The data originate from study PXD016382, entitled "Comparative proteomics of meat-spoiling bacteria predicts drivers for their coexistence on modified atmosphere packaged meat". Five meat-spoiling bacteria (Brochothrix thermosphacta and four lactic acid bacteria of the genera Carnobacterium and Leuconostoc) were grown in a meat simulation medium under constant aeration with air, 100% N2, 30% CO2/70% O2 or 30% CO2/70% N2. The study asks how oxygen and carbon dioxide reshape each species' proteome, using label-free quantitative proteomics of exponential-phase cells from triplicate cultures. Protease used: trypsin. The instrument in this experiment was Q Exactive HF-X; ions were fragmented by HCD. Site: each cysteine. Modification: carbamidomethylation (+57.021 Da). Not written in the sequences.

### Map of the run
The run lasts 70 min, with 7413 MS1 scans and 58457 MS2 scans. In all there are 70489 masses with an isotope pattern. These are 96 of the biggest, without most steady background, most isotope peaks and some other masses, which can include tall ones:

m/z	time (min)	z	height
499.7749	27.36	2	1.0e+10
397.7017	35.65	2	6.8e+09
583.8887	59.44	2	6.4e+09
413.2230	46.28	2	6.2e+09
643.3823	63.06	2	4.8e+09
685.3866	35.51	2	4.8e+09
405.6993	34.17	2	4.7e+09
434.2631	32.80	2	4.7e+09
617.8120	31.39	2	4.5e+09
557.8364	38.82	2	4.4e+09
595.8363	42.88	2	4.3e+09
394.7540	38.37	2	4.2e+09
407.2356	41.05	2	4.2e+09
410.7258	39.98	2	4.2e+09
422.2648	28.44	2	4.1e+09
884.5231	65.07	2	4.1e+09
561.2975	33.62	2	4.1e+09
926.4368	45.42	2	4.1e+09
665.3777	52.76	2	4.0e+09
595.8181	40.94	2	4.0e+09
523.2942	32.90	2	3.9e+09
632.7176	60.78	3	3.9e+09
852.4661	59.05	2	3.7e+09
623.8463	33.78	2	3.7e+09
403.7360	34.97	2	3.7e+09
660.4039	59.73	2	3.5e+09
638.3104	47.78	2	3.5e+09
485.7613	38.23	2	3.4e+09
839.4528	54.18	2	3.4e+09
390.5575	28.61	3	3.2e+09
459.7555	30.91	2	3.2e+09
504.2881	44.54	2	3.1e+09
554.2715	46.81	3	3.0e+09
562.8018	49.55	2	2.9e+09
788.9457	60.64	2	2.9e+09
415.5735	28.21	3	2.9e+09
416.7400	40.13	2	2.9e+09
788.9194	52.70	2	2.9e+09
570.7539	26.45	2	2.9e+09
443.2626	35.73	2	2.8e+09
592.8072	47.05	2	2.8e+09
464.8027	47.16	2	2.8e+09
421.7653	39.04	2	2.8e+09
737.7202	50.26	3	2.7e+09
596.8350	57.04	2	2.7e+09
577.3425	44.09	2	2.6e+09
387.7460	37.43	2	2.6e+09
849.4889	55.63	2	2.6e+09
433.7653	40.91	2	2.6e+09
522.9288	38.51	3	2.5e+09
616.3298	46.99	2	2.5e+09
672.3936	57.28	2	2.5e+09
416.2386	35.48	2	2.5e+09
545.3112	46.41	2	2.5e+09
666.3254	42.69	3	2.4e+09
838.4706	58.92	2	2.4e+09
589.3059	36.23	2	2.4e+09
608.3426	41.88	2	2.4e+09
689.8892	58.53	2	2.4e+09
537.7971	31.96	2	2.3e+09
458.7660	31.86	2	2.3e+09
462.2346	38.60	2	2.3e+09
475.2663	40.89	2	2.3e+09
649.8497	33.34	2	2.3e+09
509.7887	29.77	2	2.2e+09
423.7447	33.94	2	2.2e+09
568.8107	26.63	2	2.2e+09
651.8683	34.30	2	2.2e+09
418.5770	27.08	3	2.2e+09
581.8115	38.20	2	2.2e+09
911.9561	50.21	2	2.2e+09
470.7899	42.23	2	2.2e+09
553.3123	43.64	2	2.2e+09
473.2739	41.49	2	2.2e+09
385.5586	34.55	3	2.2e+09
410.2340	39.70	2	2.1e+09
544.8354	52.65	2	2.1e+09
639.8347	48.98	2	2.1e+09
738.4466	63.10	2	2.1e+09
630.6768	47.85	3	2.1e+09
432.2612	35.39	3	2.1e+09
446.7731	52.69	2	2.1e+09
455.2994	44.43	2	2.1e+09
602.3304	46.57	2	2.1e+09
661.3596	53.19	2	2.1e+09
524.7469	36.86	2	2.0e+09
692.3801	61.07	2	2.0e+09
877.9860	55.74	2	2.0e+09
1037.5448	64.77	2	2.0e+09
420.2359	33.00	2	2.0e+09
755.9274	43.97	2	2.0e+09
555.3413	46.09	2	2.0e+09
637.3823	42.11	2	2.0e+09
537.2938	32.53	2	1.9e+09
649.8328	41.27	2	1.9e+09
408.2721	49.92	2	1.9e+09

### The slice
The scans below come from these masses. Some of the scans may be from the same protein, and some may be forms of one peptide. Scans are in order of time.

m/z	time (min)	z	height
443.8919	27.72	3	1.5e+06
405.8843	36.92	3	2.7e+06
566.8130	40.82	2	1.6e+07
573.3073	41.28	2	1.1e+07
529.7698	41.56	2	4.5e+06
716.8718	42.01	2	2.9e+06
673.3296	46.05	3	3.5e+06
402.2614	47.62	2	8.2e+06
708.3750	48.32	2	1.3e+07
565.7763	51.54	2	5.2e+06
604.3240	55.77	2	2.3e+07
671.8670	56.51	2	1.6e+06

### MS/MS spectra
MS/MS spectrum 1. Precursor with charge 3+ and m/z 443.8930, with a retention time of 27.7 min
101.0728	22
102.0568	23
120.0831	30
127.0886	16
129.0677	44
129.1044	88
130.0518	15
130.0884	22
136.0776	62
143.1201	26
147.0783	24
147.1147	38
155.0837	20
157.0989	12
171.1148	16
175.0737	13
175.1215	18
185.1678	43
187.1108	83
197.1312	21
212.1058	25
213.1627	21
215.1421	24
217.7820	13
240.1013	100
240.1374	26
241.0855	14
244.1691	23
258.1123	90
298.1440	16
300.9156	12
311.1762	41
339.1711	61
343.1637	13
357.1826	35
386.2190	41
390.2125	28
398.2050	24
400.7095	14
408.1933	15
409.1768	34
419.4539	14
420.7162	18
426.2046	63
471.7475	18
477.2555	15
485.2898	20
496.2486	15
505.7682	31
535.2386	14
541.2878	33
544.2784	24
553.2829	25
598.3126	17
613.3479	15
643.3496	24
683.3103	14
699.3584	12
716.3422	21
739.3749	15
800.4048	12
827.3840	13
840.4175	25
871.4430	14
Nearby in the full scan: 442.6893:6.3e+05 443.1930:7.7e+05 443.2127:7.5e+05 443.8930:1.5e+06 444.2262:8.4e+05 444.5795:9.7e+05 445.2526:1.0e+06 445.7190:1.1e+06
Putative peptide: M(+15.99)TAGITDKDYAK [very likely]
Protein: Penicillin-binding transpeptidase domain-containing protein (CNY62_03105, A0A1D2LX13)
Fragment annotation:
101.0728	22	none
102.0568	23	none
120.0831	30	none
127.0886	16	none
129.0677	44	none
129.1044	88	y1-H2O
130.0518	15	none
130.0884	22	y1-NH3
136.0776	62	immonium Y
143.1201	26	none
147.0783	24	none
147.1147	38	y1
155.0837	20	none
157.0989	12	none
171.1148	16	none
175.0737	13	none
175.1215	18	none
185.1678	43	none
187.1108	83	none
197.1312	21	none
212.1058	25	none
213.1627	21	none
215.1421	24	none
217.7820	13	none
240.1013	100	none
240.1374	26	none
241.0855	14	none
244.1691	23	none
258.1123	90	none
298.1440	16	none
300.9156	12	none
311.1762	41	none
339.1711	61	none
343.1637	13	none
357.1826	35	none
386.2190	41	none
390.2125	28	none
398.2050	24	none
400.7095	14	none
408.1933	15	none
409.1768	34	none
419.4539	14	none
420.7162	18	y7++
426.2046	63	none
471.7475	18	none
477.2555	15	y8++
485.2898	20	none
496.2486	15	y4
505.7682	31	y9++
535.2386	14	none
541.2878	33	y10++
544.2784	24	none
553.2829	25	none
598.3126	17	none
613.3479	15	none
643.3496	24	none
683.3103	14	none
699.3584	12	none
716.3422	21	none
739.3749	15	y6
800.4048	12	none
827.3840	13	none
840.4175	25	y7
871.4430	14	none

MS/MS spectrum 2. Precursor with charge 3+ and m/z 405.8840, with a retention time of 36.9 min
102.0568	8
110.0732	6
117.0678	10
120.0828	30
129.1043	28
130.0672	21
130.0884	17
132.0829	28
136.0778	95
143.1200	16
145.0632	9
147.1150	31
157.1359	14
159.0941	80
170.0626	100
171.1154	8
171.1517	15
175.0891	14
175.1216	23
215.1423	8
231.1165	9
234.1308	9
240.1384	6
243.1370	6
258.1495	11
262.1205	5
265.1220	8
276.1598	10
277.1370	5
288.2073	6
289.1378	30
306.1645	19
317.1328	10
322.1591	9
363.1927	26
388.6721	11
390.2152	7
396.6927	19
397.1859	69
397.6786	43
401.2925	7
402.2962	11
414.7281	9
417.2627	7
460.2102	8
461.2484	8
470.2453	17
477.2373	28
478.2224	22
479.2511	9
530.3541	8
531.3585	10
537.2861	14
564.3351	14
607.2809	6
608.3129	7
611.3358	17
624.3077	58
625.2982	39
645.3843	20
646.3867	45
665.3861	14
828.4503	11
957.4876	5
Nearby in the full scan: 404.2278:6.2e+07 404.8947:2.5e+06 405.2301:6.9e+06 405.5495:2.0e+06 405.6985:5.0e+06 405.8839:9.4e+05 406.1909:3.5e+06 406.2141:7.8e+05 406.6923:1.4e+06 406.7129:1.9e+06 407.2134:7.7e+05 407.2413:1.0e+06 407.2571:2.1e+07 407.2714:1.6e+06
Putative peptide: SGLEYTFNKR isolated at M+1 [very likely]
Protein: Penicillin-binding transpeptidase domain-containing protein (CNY62_03105, A0A1D2LX13)
Fragment annotation:
102.0568	8	immonium E
110.0732	6	none
117.0678	10	a2
120.0828	30	immonium F
129.1043	28	none
130.0672	21	none
130.0884	17	none
132.0829	28	none
136.0778	95	immonium Y
143.1200	16	none
145.0632	9	b2
147.1150	31	none
157.1359	14	none
159.0941	80	none
170.0626	100	none
171.1154	8	none
171.1517	15	none
175.0891	14	none
175.1216	23	y1
215.1423	8	none
231.1165	9	none
234.1308	9	none
240.1384	6	b3-H2O
243.1370	6	none
258.1495	11	b3
262.1205	5	none
265.1220	8	none
276.1598	10	none
277.1370	5	none
288.2073	6	none
289.1378	30	none
306.1645	19	none
317.1328	10	none
322.1591	9	none
363.1927	26	none
388.6721	11	none
390.2152	7	none
396.6927	19	none
397.1859	69	none
397.6786	43	none
401.2925	7	none
402.2962	11	none
414.7281	9	y6++
417.2627	7	y3
460.2102	8	none
461.2484	8	none
470.2453	17	y7-H2O++
477.2373	28	none
478.2224	22	none
479.2511	9	y7++
530.3541	8	none
531.3585	10	none
537.2861	14	none
564.3351	14	y4
607.2809	6	none
608.3129	7	none
611.3358	17	none
624.3077	58	none
625.2982	39	none
645.3843	20	none
646.3867	45	none
665.3861	14	y5
828.4503	11	y6
957.4876	5	y7

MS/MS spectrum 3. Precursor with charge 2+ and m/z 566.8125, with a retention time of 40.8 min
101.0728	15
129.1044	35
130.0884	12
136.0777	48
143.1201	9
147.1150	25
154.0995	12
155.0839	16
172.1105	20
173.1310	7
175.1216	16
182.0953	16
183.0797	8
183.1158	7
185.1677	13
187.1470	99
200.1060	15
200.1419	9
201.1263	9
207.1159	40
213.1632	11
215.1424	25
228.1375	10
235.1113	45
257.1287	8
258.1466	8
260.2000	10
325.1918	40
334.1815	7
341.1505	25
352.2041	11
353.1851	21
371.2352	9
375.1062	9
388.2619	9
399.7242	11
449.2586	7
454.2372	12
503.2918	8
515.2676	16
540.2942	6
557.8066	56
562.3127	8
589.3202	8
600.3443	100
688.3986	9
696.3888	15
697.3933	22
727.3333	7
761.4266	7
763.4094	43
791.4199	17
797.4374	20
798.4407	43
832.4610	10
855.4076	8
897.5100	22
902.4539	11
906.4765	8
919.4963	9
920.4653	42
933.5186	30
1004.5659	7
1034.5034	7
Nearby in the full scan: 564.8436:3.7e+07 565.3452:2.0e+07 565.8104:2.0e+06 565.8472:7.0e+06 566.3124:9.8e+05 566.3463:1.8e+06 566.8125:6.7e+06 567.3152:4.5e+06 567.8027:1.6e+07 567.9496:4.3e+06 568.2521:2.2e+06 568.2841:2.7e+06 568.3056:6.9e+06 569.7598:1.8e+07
Putative peptide: QAGLYPDQLK [near certain]
Protein: Penicillin-binding transpeptidase domain-containing protein (CNY62_03105, A0A1D2LX13)
Fragment annotation:
101.0728	15	a1
129.1044	35	y1-H2O
130.0884	12	y1-NH3
136.0777	48	immonium Y
143.1201	9	none
147.1150	25	y1
154.0995	12	none
155.0839	16	none
172.1105	20	a2
173.1310	7	none
175.1216	16	none
182.0953	16	b2-H2O
183.0797	8	b2-NH3
183.1158	7	none
185.1677	13	none
187.1470	99	none
200.1060	15	b2
200.1419	9	none
201.1263	9	none
207.1159	40	none
213.1632	11	none
215.1424	25	none
228.1375	10	none
235.1113	45	none
257.1287	8	b3
258.1466	8	none
260.2000	10	y2
325.1918	40	none
334.1815	7	internal GLY
341.1505	25	internal PDQ
352.2041	11	b4-H2O
353.1851	21	b4-NH3
371.2352	9	y3-NH3
375.1062	9	none
388.2619	9	y3
399.7242	11	none
449.2586	7	none
454.2372	12	internal PDQL
503.2918	8	y4
515.2676	16	b5-H2O
540.2942	6	none
557.8066	56	prec-H2O++
562.3127	8	none
589.3202	8	none
600.3443	100	y5
688.3986	9	none
696.3888	15	none
697.3933	22	none
727.3333	7	none
761.4266	7	none
763.4094	43	y6
791.4199	17	none
797.4374	20	none
798.4407	43	none
832.4610	10	none
855.4076	8	b8-H2O
897.5100	22	none
902.4539	11	none
906.4765	8	none
919.4963	9	none
920.4653	42	none
933.5186	30	y8
1004.5659	7	y9
1034.5034	7	none

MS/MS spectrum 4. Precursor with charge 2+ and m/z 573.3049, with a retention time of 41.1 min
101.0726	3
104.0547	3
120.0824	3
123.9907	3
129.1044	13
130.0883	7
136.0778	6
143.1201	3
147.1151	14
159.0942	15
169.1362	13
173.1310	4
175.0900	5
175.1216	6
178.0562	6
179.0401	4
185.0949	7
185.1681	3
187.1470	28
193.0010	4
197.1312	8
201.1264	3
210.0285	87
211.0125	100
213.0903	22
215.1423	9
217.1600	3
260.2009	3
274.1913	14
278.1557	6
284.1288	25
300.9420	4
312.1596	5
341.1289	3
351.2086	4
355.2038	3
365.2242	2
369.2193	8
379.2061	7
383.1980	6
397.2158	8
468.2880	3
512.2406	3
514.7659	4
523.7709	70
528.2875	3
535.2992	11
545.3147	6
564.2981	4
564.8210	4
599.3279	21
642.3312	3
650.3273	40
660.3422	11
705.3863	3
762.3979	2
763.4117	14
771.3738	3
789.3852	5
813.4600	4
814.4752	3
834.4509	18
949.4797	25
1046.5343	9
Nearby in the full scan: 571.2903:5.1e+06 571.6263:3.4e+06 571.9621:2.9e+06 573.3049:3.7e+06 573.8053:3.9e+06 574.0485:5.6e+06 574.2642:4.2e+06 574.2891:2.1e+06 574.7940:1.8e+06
Putative peptide: VPDAIN(+0.98)GVTMK [near certain]
Protein: Penicillin-binding transpeptidase domain-containing protein (CNY62_03105, A0A1D2LX13)
Fragment annotation:
101.0726	3	none
104.0547	3	immonium M
120.0824	3	none
123.9907	3	none
129.1044	13	y1-H2O
130.0883	7	y1-NH3
136.0778	6	none
143.1201	3	none
147.1151	14	y1
159.0942	15	none
169.1362	13	a2
173.1310	4	none
175.0900	5	none
175.1216	6	none
178.0562	6	none
179.0401	4	none
185.0949	7	none
185.1681	3	none
187.1470	28	none
193.0010	4	none
197.1312	8	b2
201.1264	3	none
210.0285	87	none
211.0125	100	none
213.0903	22	none
215.1423	9	none
217.1600	3	none
260.2009	3	none
274.1913	14	none
278.1557	6	y2
284.1288	25	internal PDA
300.9420	4	none
312.1596	5	b3
341.1289	3	none
351.2086	4	none
355.2038	3	a4
365.2242	2	none
369.2193	8	none
379.2061	7	y3
383.1980	6	b4
397.2158	8	internal PDAI
468.2880	3	none
512.2406	3	internal PDAIN(+0.98)
514.7659	4	y10-H2O++
523.7709	70	y10++
528.2875	3	none
535.2992	11	y5
545.3147	6	none
564.2981	4	prec-H2O++
564.8210	4	none
599.3279	21	none
642.3312	3	none
650.3273	40	y6
660.3422	11	none
705.3863	3	none
762.3979	2	none
763.4117	14	y7
771.3738	3	none
789.3852	5	none
813.4600	4	none
814.4752	3	none
834.4509	18	y8
949.4797	25	y9
1046.5343	9	y10

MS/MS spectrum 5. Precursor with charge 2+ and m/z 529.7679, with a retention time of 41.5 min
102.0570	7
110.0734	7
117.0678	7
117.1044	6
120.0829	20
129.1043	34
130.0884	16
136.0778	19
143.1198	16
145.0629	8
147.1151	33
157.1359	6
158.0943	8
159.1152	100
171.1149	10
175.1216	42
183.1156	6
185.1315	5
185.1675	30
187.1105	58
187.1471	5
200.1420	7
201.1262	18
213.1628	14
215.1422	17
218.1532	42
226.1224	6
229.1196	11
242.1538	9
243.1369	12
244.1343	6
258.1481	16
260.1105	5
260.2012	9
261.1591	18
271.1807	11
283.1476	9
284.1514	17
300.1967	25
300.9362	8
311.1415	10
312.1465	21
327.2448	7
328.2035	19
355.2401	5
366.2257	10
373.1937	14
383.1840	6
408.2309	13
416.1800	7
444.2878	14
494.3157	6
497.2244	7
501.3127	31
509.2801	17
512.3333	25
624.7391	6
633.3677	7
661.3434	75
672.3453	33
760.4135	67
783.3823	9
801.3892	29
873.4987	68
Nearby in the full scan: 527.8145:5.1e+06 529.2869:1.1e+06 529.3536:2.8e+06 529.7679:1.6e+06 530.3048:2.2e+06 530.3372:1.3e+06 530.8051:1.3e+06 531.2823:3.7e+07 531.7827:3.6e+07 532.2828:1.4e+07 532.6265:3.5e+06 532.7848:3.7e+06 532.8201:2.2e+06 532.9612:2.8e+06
Putative peptide: SGLEYTFNK [near certain]
Protein: Penicillin-binding transpeptidase domain-containing protein (CNY62_03105, A0A1D2LX13)
Fragment annotation:
102.0570	7	immonium E
110.0734	7	none
117.0678	7	a2
117.1044	6	none
120.0829	20	immonium F
129.1043	34	y1-H2O
130.0884	16	y1-NH3
136.0778	19	immonium Y
143.1198	16	none
145.0629	8	b2
147.1151	33	y1
157.1359	6	none
158.0943	8	none
159.1152	100	none
171.1149	10	none
175.1216	42	none
183.1156	6	none
185.1315	5	none
185.1675	30	none
187.1105	58	none
187.1471	5	none
200.1420	7	none
201.1262	18	none
213.1628	14	none
215.1422	17	none
218.1532	42	none
226.1224	6	none
229.1196	11	none
242.1538	9	none
243.1369	12	none
244.1343	6	y2-NH3
258.1481	16	b3
260.1105	5	none
260.2012	9	none
261.1591	18	y2
271.1807	11	none
283.1476	9	none
284.1514	17	none
300.1967	25	none
300.9362	8	none
311.1415	10	none
312.1465	21	none
327.2448	7	none
328.2035	19	none
355.2401	5	none
366.2257	10	none
373.1937	14	none
383.1840	6	none
408.2309	13	y3
416.1800	7	none
444.2878	14	none
494.3157	6	none
497.2244	7	none
501.3127	31	none
509.2801	17	y4
512.3333	25	none
624.7391	6	none
633.3677	7	none
661.3434	75	none
672.3453	33	y5
760.4135	67	none
783.3823	9	y6-H2O
801.3892	29	y6
873.4987	68	none
Likely interfering peptide: SVIVCGPSLK (2+, m/z 530.30): 187.1105 [b2], 260.2012 [y2], 300.1967 [b3], 444.2878 [y4], 501.3127 [y5], 661.3434 [y6], 760.4135 [y7], 873.4987 [y8]

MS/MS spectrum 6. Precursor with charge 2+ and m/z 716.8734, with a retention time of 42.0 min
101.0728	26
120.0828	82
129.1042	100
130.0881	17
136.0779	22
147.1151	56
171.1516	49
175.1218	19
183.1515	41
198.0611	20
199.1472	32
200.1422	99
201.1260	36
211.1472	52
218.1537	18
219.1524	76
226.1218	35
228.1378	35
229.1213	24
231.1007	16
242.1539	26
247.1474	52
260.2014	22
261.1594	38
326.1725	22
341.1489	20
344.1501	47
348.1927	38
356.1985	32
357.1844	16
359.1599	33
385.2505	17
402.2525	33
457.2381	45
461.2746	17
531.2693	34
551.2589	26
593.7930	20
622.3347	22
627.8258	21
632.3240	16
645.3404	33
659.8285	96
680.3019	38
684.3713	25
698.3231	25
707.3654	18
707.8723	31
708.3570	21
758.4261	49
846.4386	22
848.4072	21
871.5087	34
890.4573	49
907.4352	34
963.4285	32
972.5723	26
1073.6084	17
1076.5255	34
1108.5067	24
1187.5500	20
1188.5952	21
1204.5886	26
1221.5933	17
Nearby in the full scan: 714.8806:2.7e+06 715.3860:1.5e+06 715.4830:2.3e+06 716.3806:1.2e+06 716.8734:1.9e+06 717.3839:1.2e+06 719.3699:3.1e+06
Putative peptide: LPLDM(+15.99)ADAQLSNK isolated at M+1 [near certain]
Protein: Penicillin-binding transpeptidase domain-containing protein (CNY62_03105, A0A1D2LX13)
Fragment annotation:
101.0728	26	immonium Q
120.0828	82	none
129.1042	100	y1-H2O
130.0881	17	y1-NH3
136.0779	22	none
147.1151	56	y1
171.1516	49	none
175.1218	19	none
183.1515	41	a2
198.0611	20	none
199.1472	32	none
200.1422	99	none
201.1260	36	none
211.1472	52	b2
218.1537	18	none
219.1524	76	none
226.1218	35	none
228.1378	35	none
229.1213	24	none
231.1007	16	none
242.1539	26	none
247.1474	52	none
260.2014	22	none
261.1594	38	y2
326.1725	22	none
341.1489	20	none
344.1501	47	none
348.1927	38	y3
356.1985	32	none
357.1844	16	none
359.1599	33	none
385.2505	17	none
402.2525	33	none
457.2381	45	none
461.2746	17	y4
531.2693	34	none
551.2589	26	none
593.7930	20	none
622.3347	22	none
627.8258	21	y12-CH4SO++
632.3240	16	none
645.3404	33	none
659.8285	96	y12++
680.3019	38	none
684.3713	25	prec-CH4SO++
698.3231	25	none
707.3654	18	prec-H2O++
707.8723	31	prec-H2O++ M+1
708.3570	21	none
758.4261	49	none
846.4386	22	y8
848.4072	21	none
871.5087	34	none
890.4573	49	none
907.4352	34	none
963.4285	32	none
972.5723	26	none
1073.6084	17	none
1076.5255	34	none
1108.5067	24	y10
1187.5500	20	none
1188.5952	21	none
1204.5886	26	none
1221.5933	17	y11

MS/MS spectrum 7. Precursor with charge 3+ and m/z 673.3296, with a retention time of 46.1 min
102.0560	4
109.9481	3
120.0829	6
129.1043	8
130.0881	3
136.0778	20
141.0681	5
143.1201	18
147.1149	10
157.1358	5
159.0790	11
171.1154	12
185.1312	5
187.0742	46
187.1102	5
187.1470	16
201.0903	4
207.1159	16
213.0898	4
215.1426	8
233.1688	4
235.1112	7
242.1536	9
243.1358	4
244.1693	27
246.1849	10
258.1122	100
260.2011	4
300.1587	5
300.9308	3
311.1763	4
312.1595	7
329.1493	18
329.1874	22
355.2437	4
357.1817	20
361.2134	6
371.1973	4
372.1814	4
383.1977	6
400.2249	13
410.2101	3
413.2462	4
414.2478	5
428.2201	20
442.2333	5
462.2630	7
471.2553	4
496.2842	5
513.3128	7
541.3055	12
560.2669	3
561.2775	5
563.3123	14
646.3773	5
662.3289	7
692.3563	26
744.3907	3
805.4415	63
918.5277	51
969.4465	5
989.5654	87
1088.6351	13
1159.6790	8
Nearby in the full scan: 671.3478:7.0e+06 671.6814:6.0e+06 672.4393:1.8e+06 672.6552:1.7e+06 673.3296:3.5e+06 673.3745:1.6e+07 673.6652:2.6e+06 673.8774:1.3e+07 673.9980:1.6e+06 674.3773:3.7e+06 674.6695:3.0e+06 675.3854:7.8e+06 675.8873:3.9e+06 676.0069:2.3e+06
Putative peptide: AYEELKDTVGSYTAMDPK [very likely]
Protein: Penicillin-binding transpeptidase domain-containing protein (CNY62_03105, A0A1D2LX13)
Fragment annotation:
102.0560	4	immonium E
109.9481	3	none
120.0829	6	none
129.1043	8	y1-H2O
130.0881	3	y1-NH3
136.0778	20	immonium Y
141.0681	5	none
143.1201	18	none
147.1149	10	y1
157.1358	5	none
159.0790	11	none
171.1154	12	none
185.1312	5	none
187.0742	46	none
187.1102	5	none
187.1470	16	none
201.0903	4	none
207.1159	16	a2
213.0898	4	none
215.1426	8	none
233.1688	4	none
235.1112	7	b2
242.1536	9	none
243.1358	4	none
244.1693	27	y2
246.1849	10	none
258.1122	100	none
260.2011	4	none
300.1587	5	none
300.9308	3	none
311.1763	4	none
312.1595	7	none
329.1493	18	none
329.1874	22	none
355.2437	4	none
357.1817	20	none
361.2134	6	none
371.1973	4	none
372.1814	4	none
383.1977	6	none
400.2249	13	none
410.2101	3	none
413.2462	4	none
414.2478	5	none
428.2201	20	none
442.2333	5	none
462.2630	7	none
471.2553	4	none
496.2842	5	none
513.3128	7	none
541.3055	12	none
560.2669	3	none
561.2775	5	y5
563.3123	14	none
646.3773	5	none
662.3289	7	y6
692.3563	26	none
744.3907	3	none
805.4415	63	none
918.5277	51	none
969.4465	5	y9
989.5654	87	none
1088.6351	13	none
1159.6790	8	none
Likely interfering peptide: GEAVAIIETTDVK (2+, m/z 673.37): 187.0742 [b2], 246.1849 [y2], 258.1122 [b3], 357.1817 [b4], 361.2134 [y3], 428.2201 [b5], 462.2630 [y4], 541.3055 [b6], 563.3123 [y5], 692.3563 [y6], 805.4415 [y7], 918.5277 [y8], 989.5654 [y9], 1088.6351 [y10], 1159.6790 [y11]

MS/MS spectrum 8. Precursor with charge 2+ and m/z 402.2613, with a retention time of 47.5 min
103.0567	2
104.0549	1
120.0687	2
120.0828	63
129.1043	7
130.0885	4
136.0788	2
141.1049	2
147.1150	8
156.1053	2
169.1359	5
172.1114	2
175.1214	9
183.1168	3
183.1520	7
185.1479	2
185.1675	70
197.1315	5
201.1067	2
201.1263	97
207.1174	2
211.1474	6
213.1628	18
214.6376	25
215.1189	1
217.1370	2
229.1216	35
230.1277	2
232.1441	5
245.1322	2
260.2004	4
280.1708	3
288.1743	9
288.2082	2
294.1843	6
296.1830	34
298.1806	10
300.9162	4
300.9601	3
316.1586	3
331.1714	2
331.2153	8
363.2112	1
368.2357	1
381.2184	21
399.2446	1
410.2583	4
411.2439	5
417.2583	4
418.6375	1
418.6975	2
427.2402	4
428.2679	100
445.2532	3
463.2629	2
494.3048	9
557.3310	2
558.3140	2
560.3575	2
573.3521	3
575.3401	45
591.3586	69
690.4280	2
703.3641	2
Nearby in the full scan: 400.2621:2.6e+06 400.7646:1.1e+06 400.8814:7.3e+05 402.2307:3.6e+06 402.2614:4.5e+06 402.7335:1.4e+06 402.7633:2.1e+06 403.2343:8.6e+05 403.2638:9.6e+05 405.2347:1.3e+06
Putative peptide: IVPLSFK [near certain]
Protein: Penicillin-binding transpeptidase domain-containing protein (CNY62_03105, A0A1D2LX13)
Fragment annotation:
103.0567	2	none
104.0549	1	none
120.0687	2	none
120.0828	63	immonium F
129.1043	7	y1-H2O
130.0885	4	y1-NH3
136.0788	2	none
141.1049	2	none
147.1150	8	y1
156.1053	2	none
169.1359	5	none
172.1114	2	none
175.1214	9	none
183.1168	3	none
183.1520	7	none
185.1479	2	none
185.1675	70	a2
197.1315	5	none
201.1067	2	none
201.1263	97	none
207.1174	2	none
211.1474	6	none
213.1628	18	b2
214.6376	25	none
215.1189	1	none
217.1370	2	none
229.1216	35	none
230.1277	2	none
232.1441	5	none
245.1322	2	none
260.2004	4	none
280.1708	3	internal PLS-H2O
288.1743	9	none
288.2082	2	none
294.1843	6	y2
296.1830	34	y5++
298.1806	10	internal PLS
300.9162	4	none
300.9601	3	none
316.1586	3	none
331.1714	2	none
331.2153	8	none
363.2112	1	y3-H2O
368.2357	1	none
381.2184	21	y3
399.2446	1	none
410.2583	4	none
411.2439	5	none
417.2583	4	none
418.6375	1	none
418.6975	2	none
427.2402	4	none
428.2679	100	none
445.2532	3	internal PLSF
463.2629	2	none
494.3048	9	y4
557.3310	2	none
558.3140	2	none
560.3575	2	none
573.3521	3	y5-H2O
575.3401	45	none
591.3586	69	y5
690.4280	2	y6
703.3641	2	none

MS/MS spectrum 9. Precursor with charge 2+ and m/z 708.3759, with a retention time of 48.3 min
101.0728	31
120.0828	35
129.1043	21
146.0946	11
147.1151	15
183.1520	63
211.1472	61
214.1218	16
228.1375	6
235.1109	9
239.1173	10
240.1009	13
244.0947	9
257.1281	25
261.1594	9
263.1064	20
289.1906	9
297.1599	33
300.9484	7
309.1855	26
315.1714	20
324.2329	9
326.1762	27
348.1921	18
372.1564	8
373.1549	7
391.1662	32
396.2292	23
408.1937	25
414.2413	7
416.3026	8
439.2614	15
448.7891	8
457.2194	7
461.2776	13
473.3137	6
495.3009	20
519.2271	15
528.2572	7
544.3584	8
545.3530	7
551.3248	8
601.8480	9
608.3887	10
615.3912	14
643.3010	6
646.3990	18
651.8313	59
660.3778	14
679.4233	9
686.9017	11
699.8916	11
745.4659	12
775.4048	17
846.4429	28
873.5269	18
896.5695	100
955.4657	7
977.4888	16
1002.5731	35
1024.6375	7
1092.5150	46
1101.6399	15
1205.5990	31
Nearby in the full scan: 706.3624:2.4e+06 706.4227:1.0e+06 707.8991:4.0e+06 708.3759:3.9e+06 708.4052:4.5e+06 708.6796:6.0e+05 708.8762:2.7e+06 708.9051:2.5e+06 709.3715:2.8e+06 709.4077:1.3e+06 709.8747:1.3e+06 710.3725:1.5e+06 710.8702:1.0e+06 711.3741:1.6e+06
Putative peptide: LPLDMADAQLSNK [near certain]
Protein: Penicillin-binding transpeptidase domain-containing protein (CNY62_03105, A0A1D2LX13)
Fragment annotation:
101.0728	31	immonium Q
120.0828	35	none
129.1043	21	y1-H2O
146.0946	11	none
147.1151	15	y1
183.1520	63	a2
211.1472	61	b2
214.1218	16	none
228.1375	6	none
235.1109	9	none
239.1173	10	none
240.1009	13	none
244.0947	9	none
257.1281	25	none
261.1594	9	y2
263.1064	20	none
289.1906	9	none
297.1599	33	internal LSN-H2O
300.9484	7	none
309.1855	26	none
315.1714	20	internal LSN
324.2329	9	b3
326.1762	27	internal PLD
348.1921	18	y3
372.1564	8	none
373.1549	7	none
391.1662	32	none
396.2292	23	none
408.1937	25	none
414.2413	7	none
416.3026	8	none
439.2614	15	b4
448.7891	8	none
457.2194	7	internal PLDM
461.2776	13	y4
473.3137	6	none
495.3009	20	none
519.2271	15	none
528.2572	7	internal PLDMA
544.3584	8	none
545.3530	7	none
551.3248	8	none
601.8480	9	none
608.3887	10	none
615.3912	14	none
643.3010	6	none
646.3990	18	none
651.8313	59	y12++
660.3778	14	y6
679.4233	9	none
686.9017	11	none
699.8916	11	none
745.4659	12	none
775.4048	17	y7
846.4429	28	y8
873.5269	18	none
896.5695	100	none
955.4657	7	b9
977.4888	16	y9
1002.5731	35	none
1024.6375	7	none
1092.5150	46	y10
1101.6399	15	none
1205.5990	31	y11

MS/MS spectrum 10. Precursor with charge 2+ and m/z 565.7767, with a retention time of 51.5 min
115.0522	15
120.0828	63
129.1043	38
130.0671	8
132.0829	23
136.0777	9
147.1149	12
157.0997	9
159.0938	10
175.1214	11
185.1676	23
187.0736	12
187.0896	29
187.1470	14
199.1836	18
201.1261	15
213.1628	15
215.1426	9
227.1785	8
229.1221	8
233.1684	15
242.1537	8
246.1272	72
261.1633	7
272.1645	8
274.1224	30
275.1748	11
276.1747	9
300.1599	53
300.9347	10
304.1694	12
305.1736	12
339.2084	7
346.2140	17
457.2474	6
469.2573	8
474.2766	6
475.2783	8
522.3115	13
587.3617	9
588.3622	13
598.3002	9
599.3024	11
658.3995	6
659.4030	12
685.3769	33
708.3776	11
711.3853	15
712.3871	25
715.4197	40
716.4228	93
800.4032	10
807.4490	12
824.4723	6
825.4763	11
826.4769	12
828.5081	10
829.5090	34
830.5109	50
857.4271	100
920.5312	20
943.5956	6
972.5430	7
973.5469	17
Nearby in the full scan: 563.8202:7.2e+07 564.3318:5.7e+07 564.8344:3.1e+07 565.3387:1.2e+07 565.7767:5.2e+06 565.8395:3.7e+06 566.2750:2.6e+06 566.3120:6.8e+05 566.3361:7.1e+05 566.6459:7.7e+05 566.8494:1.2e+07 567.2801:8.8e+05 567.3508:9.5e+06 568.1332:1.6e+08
Putative peptide: SWGDYFVTR [very likely]
Protein: Penicillin-binding transpeptidase domain-containing protein (CNY62_03105, A0A1D2LX13)
Fragment annotation:
115.0522	15	none
120.0828	63	immonium F
129.1043	38	none
130.0671	8	none
132.0829	23	none
136.0777	9	immonium Y
147.1149	12	none
157.0997	9	none
159.0938	10	immonium W
175.1214	11	y1
185.1676	23	none
187.0736	12	none
187.0896	29	none
187.1470	14	none
199.1836	18	none
201.1261	15	none
213.1628	15	none
215.1426	9	none
227.1785	8	none
229.1221	8	none
233.1684	15	none
242.1537	8	none
246.1272	72	a2
261.1633	7	none
272.1645	8	none
274.1224	30	b2
275.1748	11	none
276.1747	9	none
300.1599	53	none
300.9347	10	none
304.1694	12	none
305.1736	12	none
339.2084	7	none
346.2140	17	none
457.2474	6	none
469.2573	8	none
474.2766	6	none
475.2783	8	none
522.3115	13	y4
587.3617	9	none
588.3622	13	none
598.3002	9	none
599.3024	11	none
658.3995	6	none
659.4030	12	none
685.3769	33	y5
708.3776	11	none
711.3853	15	none
712.3871	25	none
715.4197	40	none
716.4228	93	none
800.4032	10	y6
807.4490	12	none
824.4723	6	none
825.4763	11	none
826.4769	12	none
828.5081	10	none
829.5090	34	none
830.5109	50	none
857.4271	100	y7
920.5312	20	none
943.5956	6	none
972.5430	7	none
973.5469	17	none
Likely interfering peptide: ADILGALQAGAK (2+, m/z 564.33): 147.1149 [y1], 187.0736 [b2], 275.1748 [y3], 300.1599 [b3], 346.2140 [y4], 474.2766 [y5], 587.3617 [y6], 658.3995 [y7], 715.4197 [y8], 828.5081 [y9]

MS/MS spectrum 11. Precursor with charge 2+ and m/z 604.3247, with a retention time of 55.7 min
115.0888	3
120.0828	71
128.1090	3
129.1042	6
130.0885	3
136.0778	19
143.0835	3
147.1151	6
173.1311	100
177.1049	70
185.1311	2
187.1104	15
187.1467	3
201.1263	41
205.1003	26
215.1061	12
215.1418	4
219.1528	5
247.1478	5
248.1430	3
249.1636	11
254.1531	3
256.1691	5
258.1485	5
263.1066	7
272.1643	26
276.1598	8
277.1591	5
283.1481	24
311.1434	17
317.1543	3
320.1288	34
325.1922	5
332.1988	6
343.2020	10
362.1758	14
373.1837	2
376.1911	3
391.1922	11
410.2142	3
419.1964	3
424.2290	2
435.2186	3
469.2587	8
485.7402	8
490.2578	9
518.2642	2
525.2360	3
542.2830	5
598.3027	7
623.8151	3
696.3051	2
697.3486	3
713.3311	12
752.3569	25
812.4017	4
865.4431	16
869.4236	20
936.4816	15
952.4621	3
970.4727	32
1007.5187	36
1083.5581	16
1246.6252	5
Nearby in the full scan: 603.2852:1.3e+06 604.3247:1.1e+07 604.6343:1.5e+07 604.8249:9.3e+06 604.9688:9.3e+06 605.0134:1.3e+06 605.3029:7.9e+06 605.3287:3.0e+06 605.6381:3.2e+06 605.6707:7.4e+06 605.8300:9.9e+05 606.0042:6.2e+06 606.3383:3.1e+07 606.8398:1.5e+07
Putative peptide: SIAALFDVDEK [near certain]
Protein: Penicillin-binding transpeptidase domain-containing protein (CNY62_03105, A0A1D2LX13)
Fragment annotation:
115.0888	3	internal AA-CO
120.0828	71	immonium F
128.1090	3	none
129.1042	6	y1-H2O
130.0885	3	y1-NH3
136.0778	19	none
143.0835	3	internal AA
147.1151	6	y1
173.1311	100	a2
177.1049	70	none
185.1311	2	internal IA
187.1104	15	internal DV-CO
187.1467	3	none
201.1263	41	b2
205.1003	26	none
215.1061	12	internal DV
215.1418	4	none
219.1528	5	none
247.1478	5	none
248.1430	3	none
249.1636	11	none
254.1531	3	b3-H2O
256.1691	5	internal IAA
258.1485	5	y2-H2O
263.1066	7	internal FD
272.1643	26	b3
276.1598	8	y2
277.1591	5	none
283.1481	24	none
311.1434	17	none
317.1543	3	none
320.1288	34	none
325.1922	5	b4-H2O
332.1988	6	internal ALF
343.2020	10	b4
362.1758	14	internal FDV
373.1837	2	none
376.1911	3	internal LFD
391.1922	11	y3
410.2142	3	none
419.1964	3	none
424.2290	2	none
435.2186	3	none
469.2587	8	none
485.7402	8	none
490.2578	9	y4
518.2642	2	none
525.2360	3	none
542.2830	5	none
598.3027	7	none
623.8151	3	none
696.3051	2	none
697.3486	3	none
713.3311	12	none
752.3569	25	y6
812.4017	4	none
865.4431	16	y7
869.4236	20	none
936.4816	15	y8
952.4621	3	none
970.4727	32	none
1007.5187	36	y9
1083.5581	16	none
1246.6252	5	none

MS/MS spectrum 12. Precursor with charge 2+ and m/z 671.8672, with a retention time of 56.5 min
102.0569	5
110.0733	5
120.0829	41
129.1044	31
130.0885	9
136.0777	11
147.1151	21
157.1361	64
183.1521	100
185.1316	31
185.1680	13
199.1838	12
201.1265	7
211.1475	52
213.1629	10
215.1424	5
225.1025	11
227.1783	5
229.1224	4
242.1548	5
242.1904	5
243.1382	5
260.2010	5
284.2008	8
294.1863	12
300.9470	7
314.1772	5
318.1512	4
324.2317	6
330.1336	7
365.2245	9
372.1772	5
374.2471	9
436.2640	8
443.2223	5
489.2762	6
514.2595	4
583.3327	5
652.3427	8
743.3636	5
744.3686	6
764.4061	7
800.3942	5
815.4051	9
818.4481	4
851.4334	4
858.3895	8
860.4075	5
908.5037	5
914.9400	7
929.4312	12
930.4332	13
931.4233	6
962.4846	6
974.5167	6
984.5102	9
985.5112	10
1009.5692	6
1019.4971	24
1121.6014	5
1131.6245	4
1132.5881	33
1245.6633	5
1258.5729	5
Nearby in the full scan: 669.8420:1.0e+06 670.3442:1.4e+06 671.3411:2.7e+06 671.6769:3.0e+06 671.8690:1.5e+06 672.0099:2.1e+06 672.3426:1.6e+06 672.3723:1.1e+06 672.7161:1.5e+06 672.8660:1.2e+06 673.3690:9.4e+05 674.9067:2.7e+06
Putative peptide: PILGFYYDNLK [near certain]
Protein: Penicillin-binding transpeptidase domain-containing protein (CNY62_03105, A0A1D2LX13)
Fragment annotation:
102.0569	5	none
110.0733	5	none
120.0829	41	immonium F
129.1044	31	y1-H2O
130.0885	9	y1-NH3
136.0777	11	immonium Y
147.1151	21	y1
157.1361	64	none
183.1521	100	a2
185.1316	31	none
185.1680	13	none
199.1838	12	internal IL-CO
201.1265	7	none
211.1475	52	b2
213.1629	10	none
215.1424	5	none
225.1025	11	none
227.1783	5	internal IL
229.1224	4	none
242.1548	5	none
242.1904	5	y2-H2O
243.1382	5	none
260.2010	5	y2
284.2008	8	internal ILG
294.1863	12	none
300.9470	7	none
314.1772	5	none
318.1512	4	none
324.2317	6	b3
330.1336	7	none
365.2245	9	none
372.1772	5	none
374.2471	9	y3
436.2640	8	none
443.2223	5	none
489.2762	6	y4
514.2595	4	none
583.3327	5	none
652.3427	8	y5
743.3636	5	none
744.3686	6	none
764.4061	7	none
800.3942	5	none
815.4051	9	y6
818.4481	4	none
851.4334	4	none
858.3895	8	none
860.4075	5	none
908.5037	5	none
914.9400	7	none
929.4312	12	none
930.4332	13	none
931.4233	6	none
962.4846	6	y7
974.5167	6	none
984.5102	9	none
985.5112	10	none
1009.5692	6	none
1019.4971	24	y8
1121.6014	5	none
1131.6245	4	none
1132.5881	33	y9
1245.6633	5	y10
1258.5729	5	none

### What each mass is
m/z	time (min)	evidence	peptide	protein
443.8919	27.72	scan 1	M(+15.99)TAGITDKDYAK	Penicillin-binding transpeptidase domain-containing protein (A0A1D2LX13)
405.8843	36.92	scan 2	SGLEYTFNKR isolated at M+1	Penicillin-binding transpeptidase domain-containing protein (A0A1D2LX13)
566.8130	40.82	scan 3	QAGLYPDQLK	Penicillin-binding transpeptidase domain-containing protein (A0A1D2LX13)
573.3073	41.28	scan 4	VPDAIN(+0.98)GVTMK	Penicillin-binding transpeptidase domain-containing protein (A0A1D2LX13)
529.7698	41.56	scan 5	SGLEYTFNK	Penicillin-binding transpeptidase domain-containing protein (A0A1D2LX13)
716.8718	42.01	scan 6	LPLDM(+15.99)ADAQLSNK isolated at M+1	Penicillin-binding transpeptidase domain-containing protein (A0A1D2LX13)
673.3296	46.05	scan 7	AYEELKDTVGSYTAMDPK	Penicillin-binding transpeptidase domain-containing protein (A0A1D2LX13)
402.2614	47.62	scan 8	IVPLSFK	Penicillin-binding transpeptidase domain-containing protein (A0A1D2LX13)
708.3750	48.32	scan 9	LPLDMADAQLSNK	Penicillin-binding transpeptidase domain-containing protein (A0A1D2LX13)
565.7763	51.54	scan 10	SWGDYFVTR	Penicillin-binding transpeptidase domain-containing protein (A0A1D2LX13)
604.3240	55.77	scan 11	SIAALFDVDEK	Penicillin-binding transpeptidase domain-containing protein (A0A1D2LX13)
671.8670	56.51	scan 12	PILGFYYDNLK	Penicillin-binding transpeptidase domain-containing protein (A0A1D2LX13)

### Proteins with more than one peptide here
- Scans 1, 2, 3, 4, 5, 6, 7, 8, 9, 10, 11 and 12: 11 peptides of Penicillin-binding transpeptidase domain-containing protein (CNY62_03105, A0A1D2LX13). These scans cover residues 189-198, 209-219, 240-257, 300-309, 354-371, 389-400, 455-463, 511-523 and 669-679 of its 679 residues.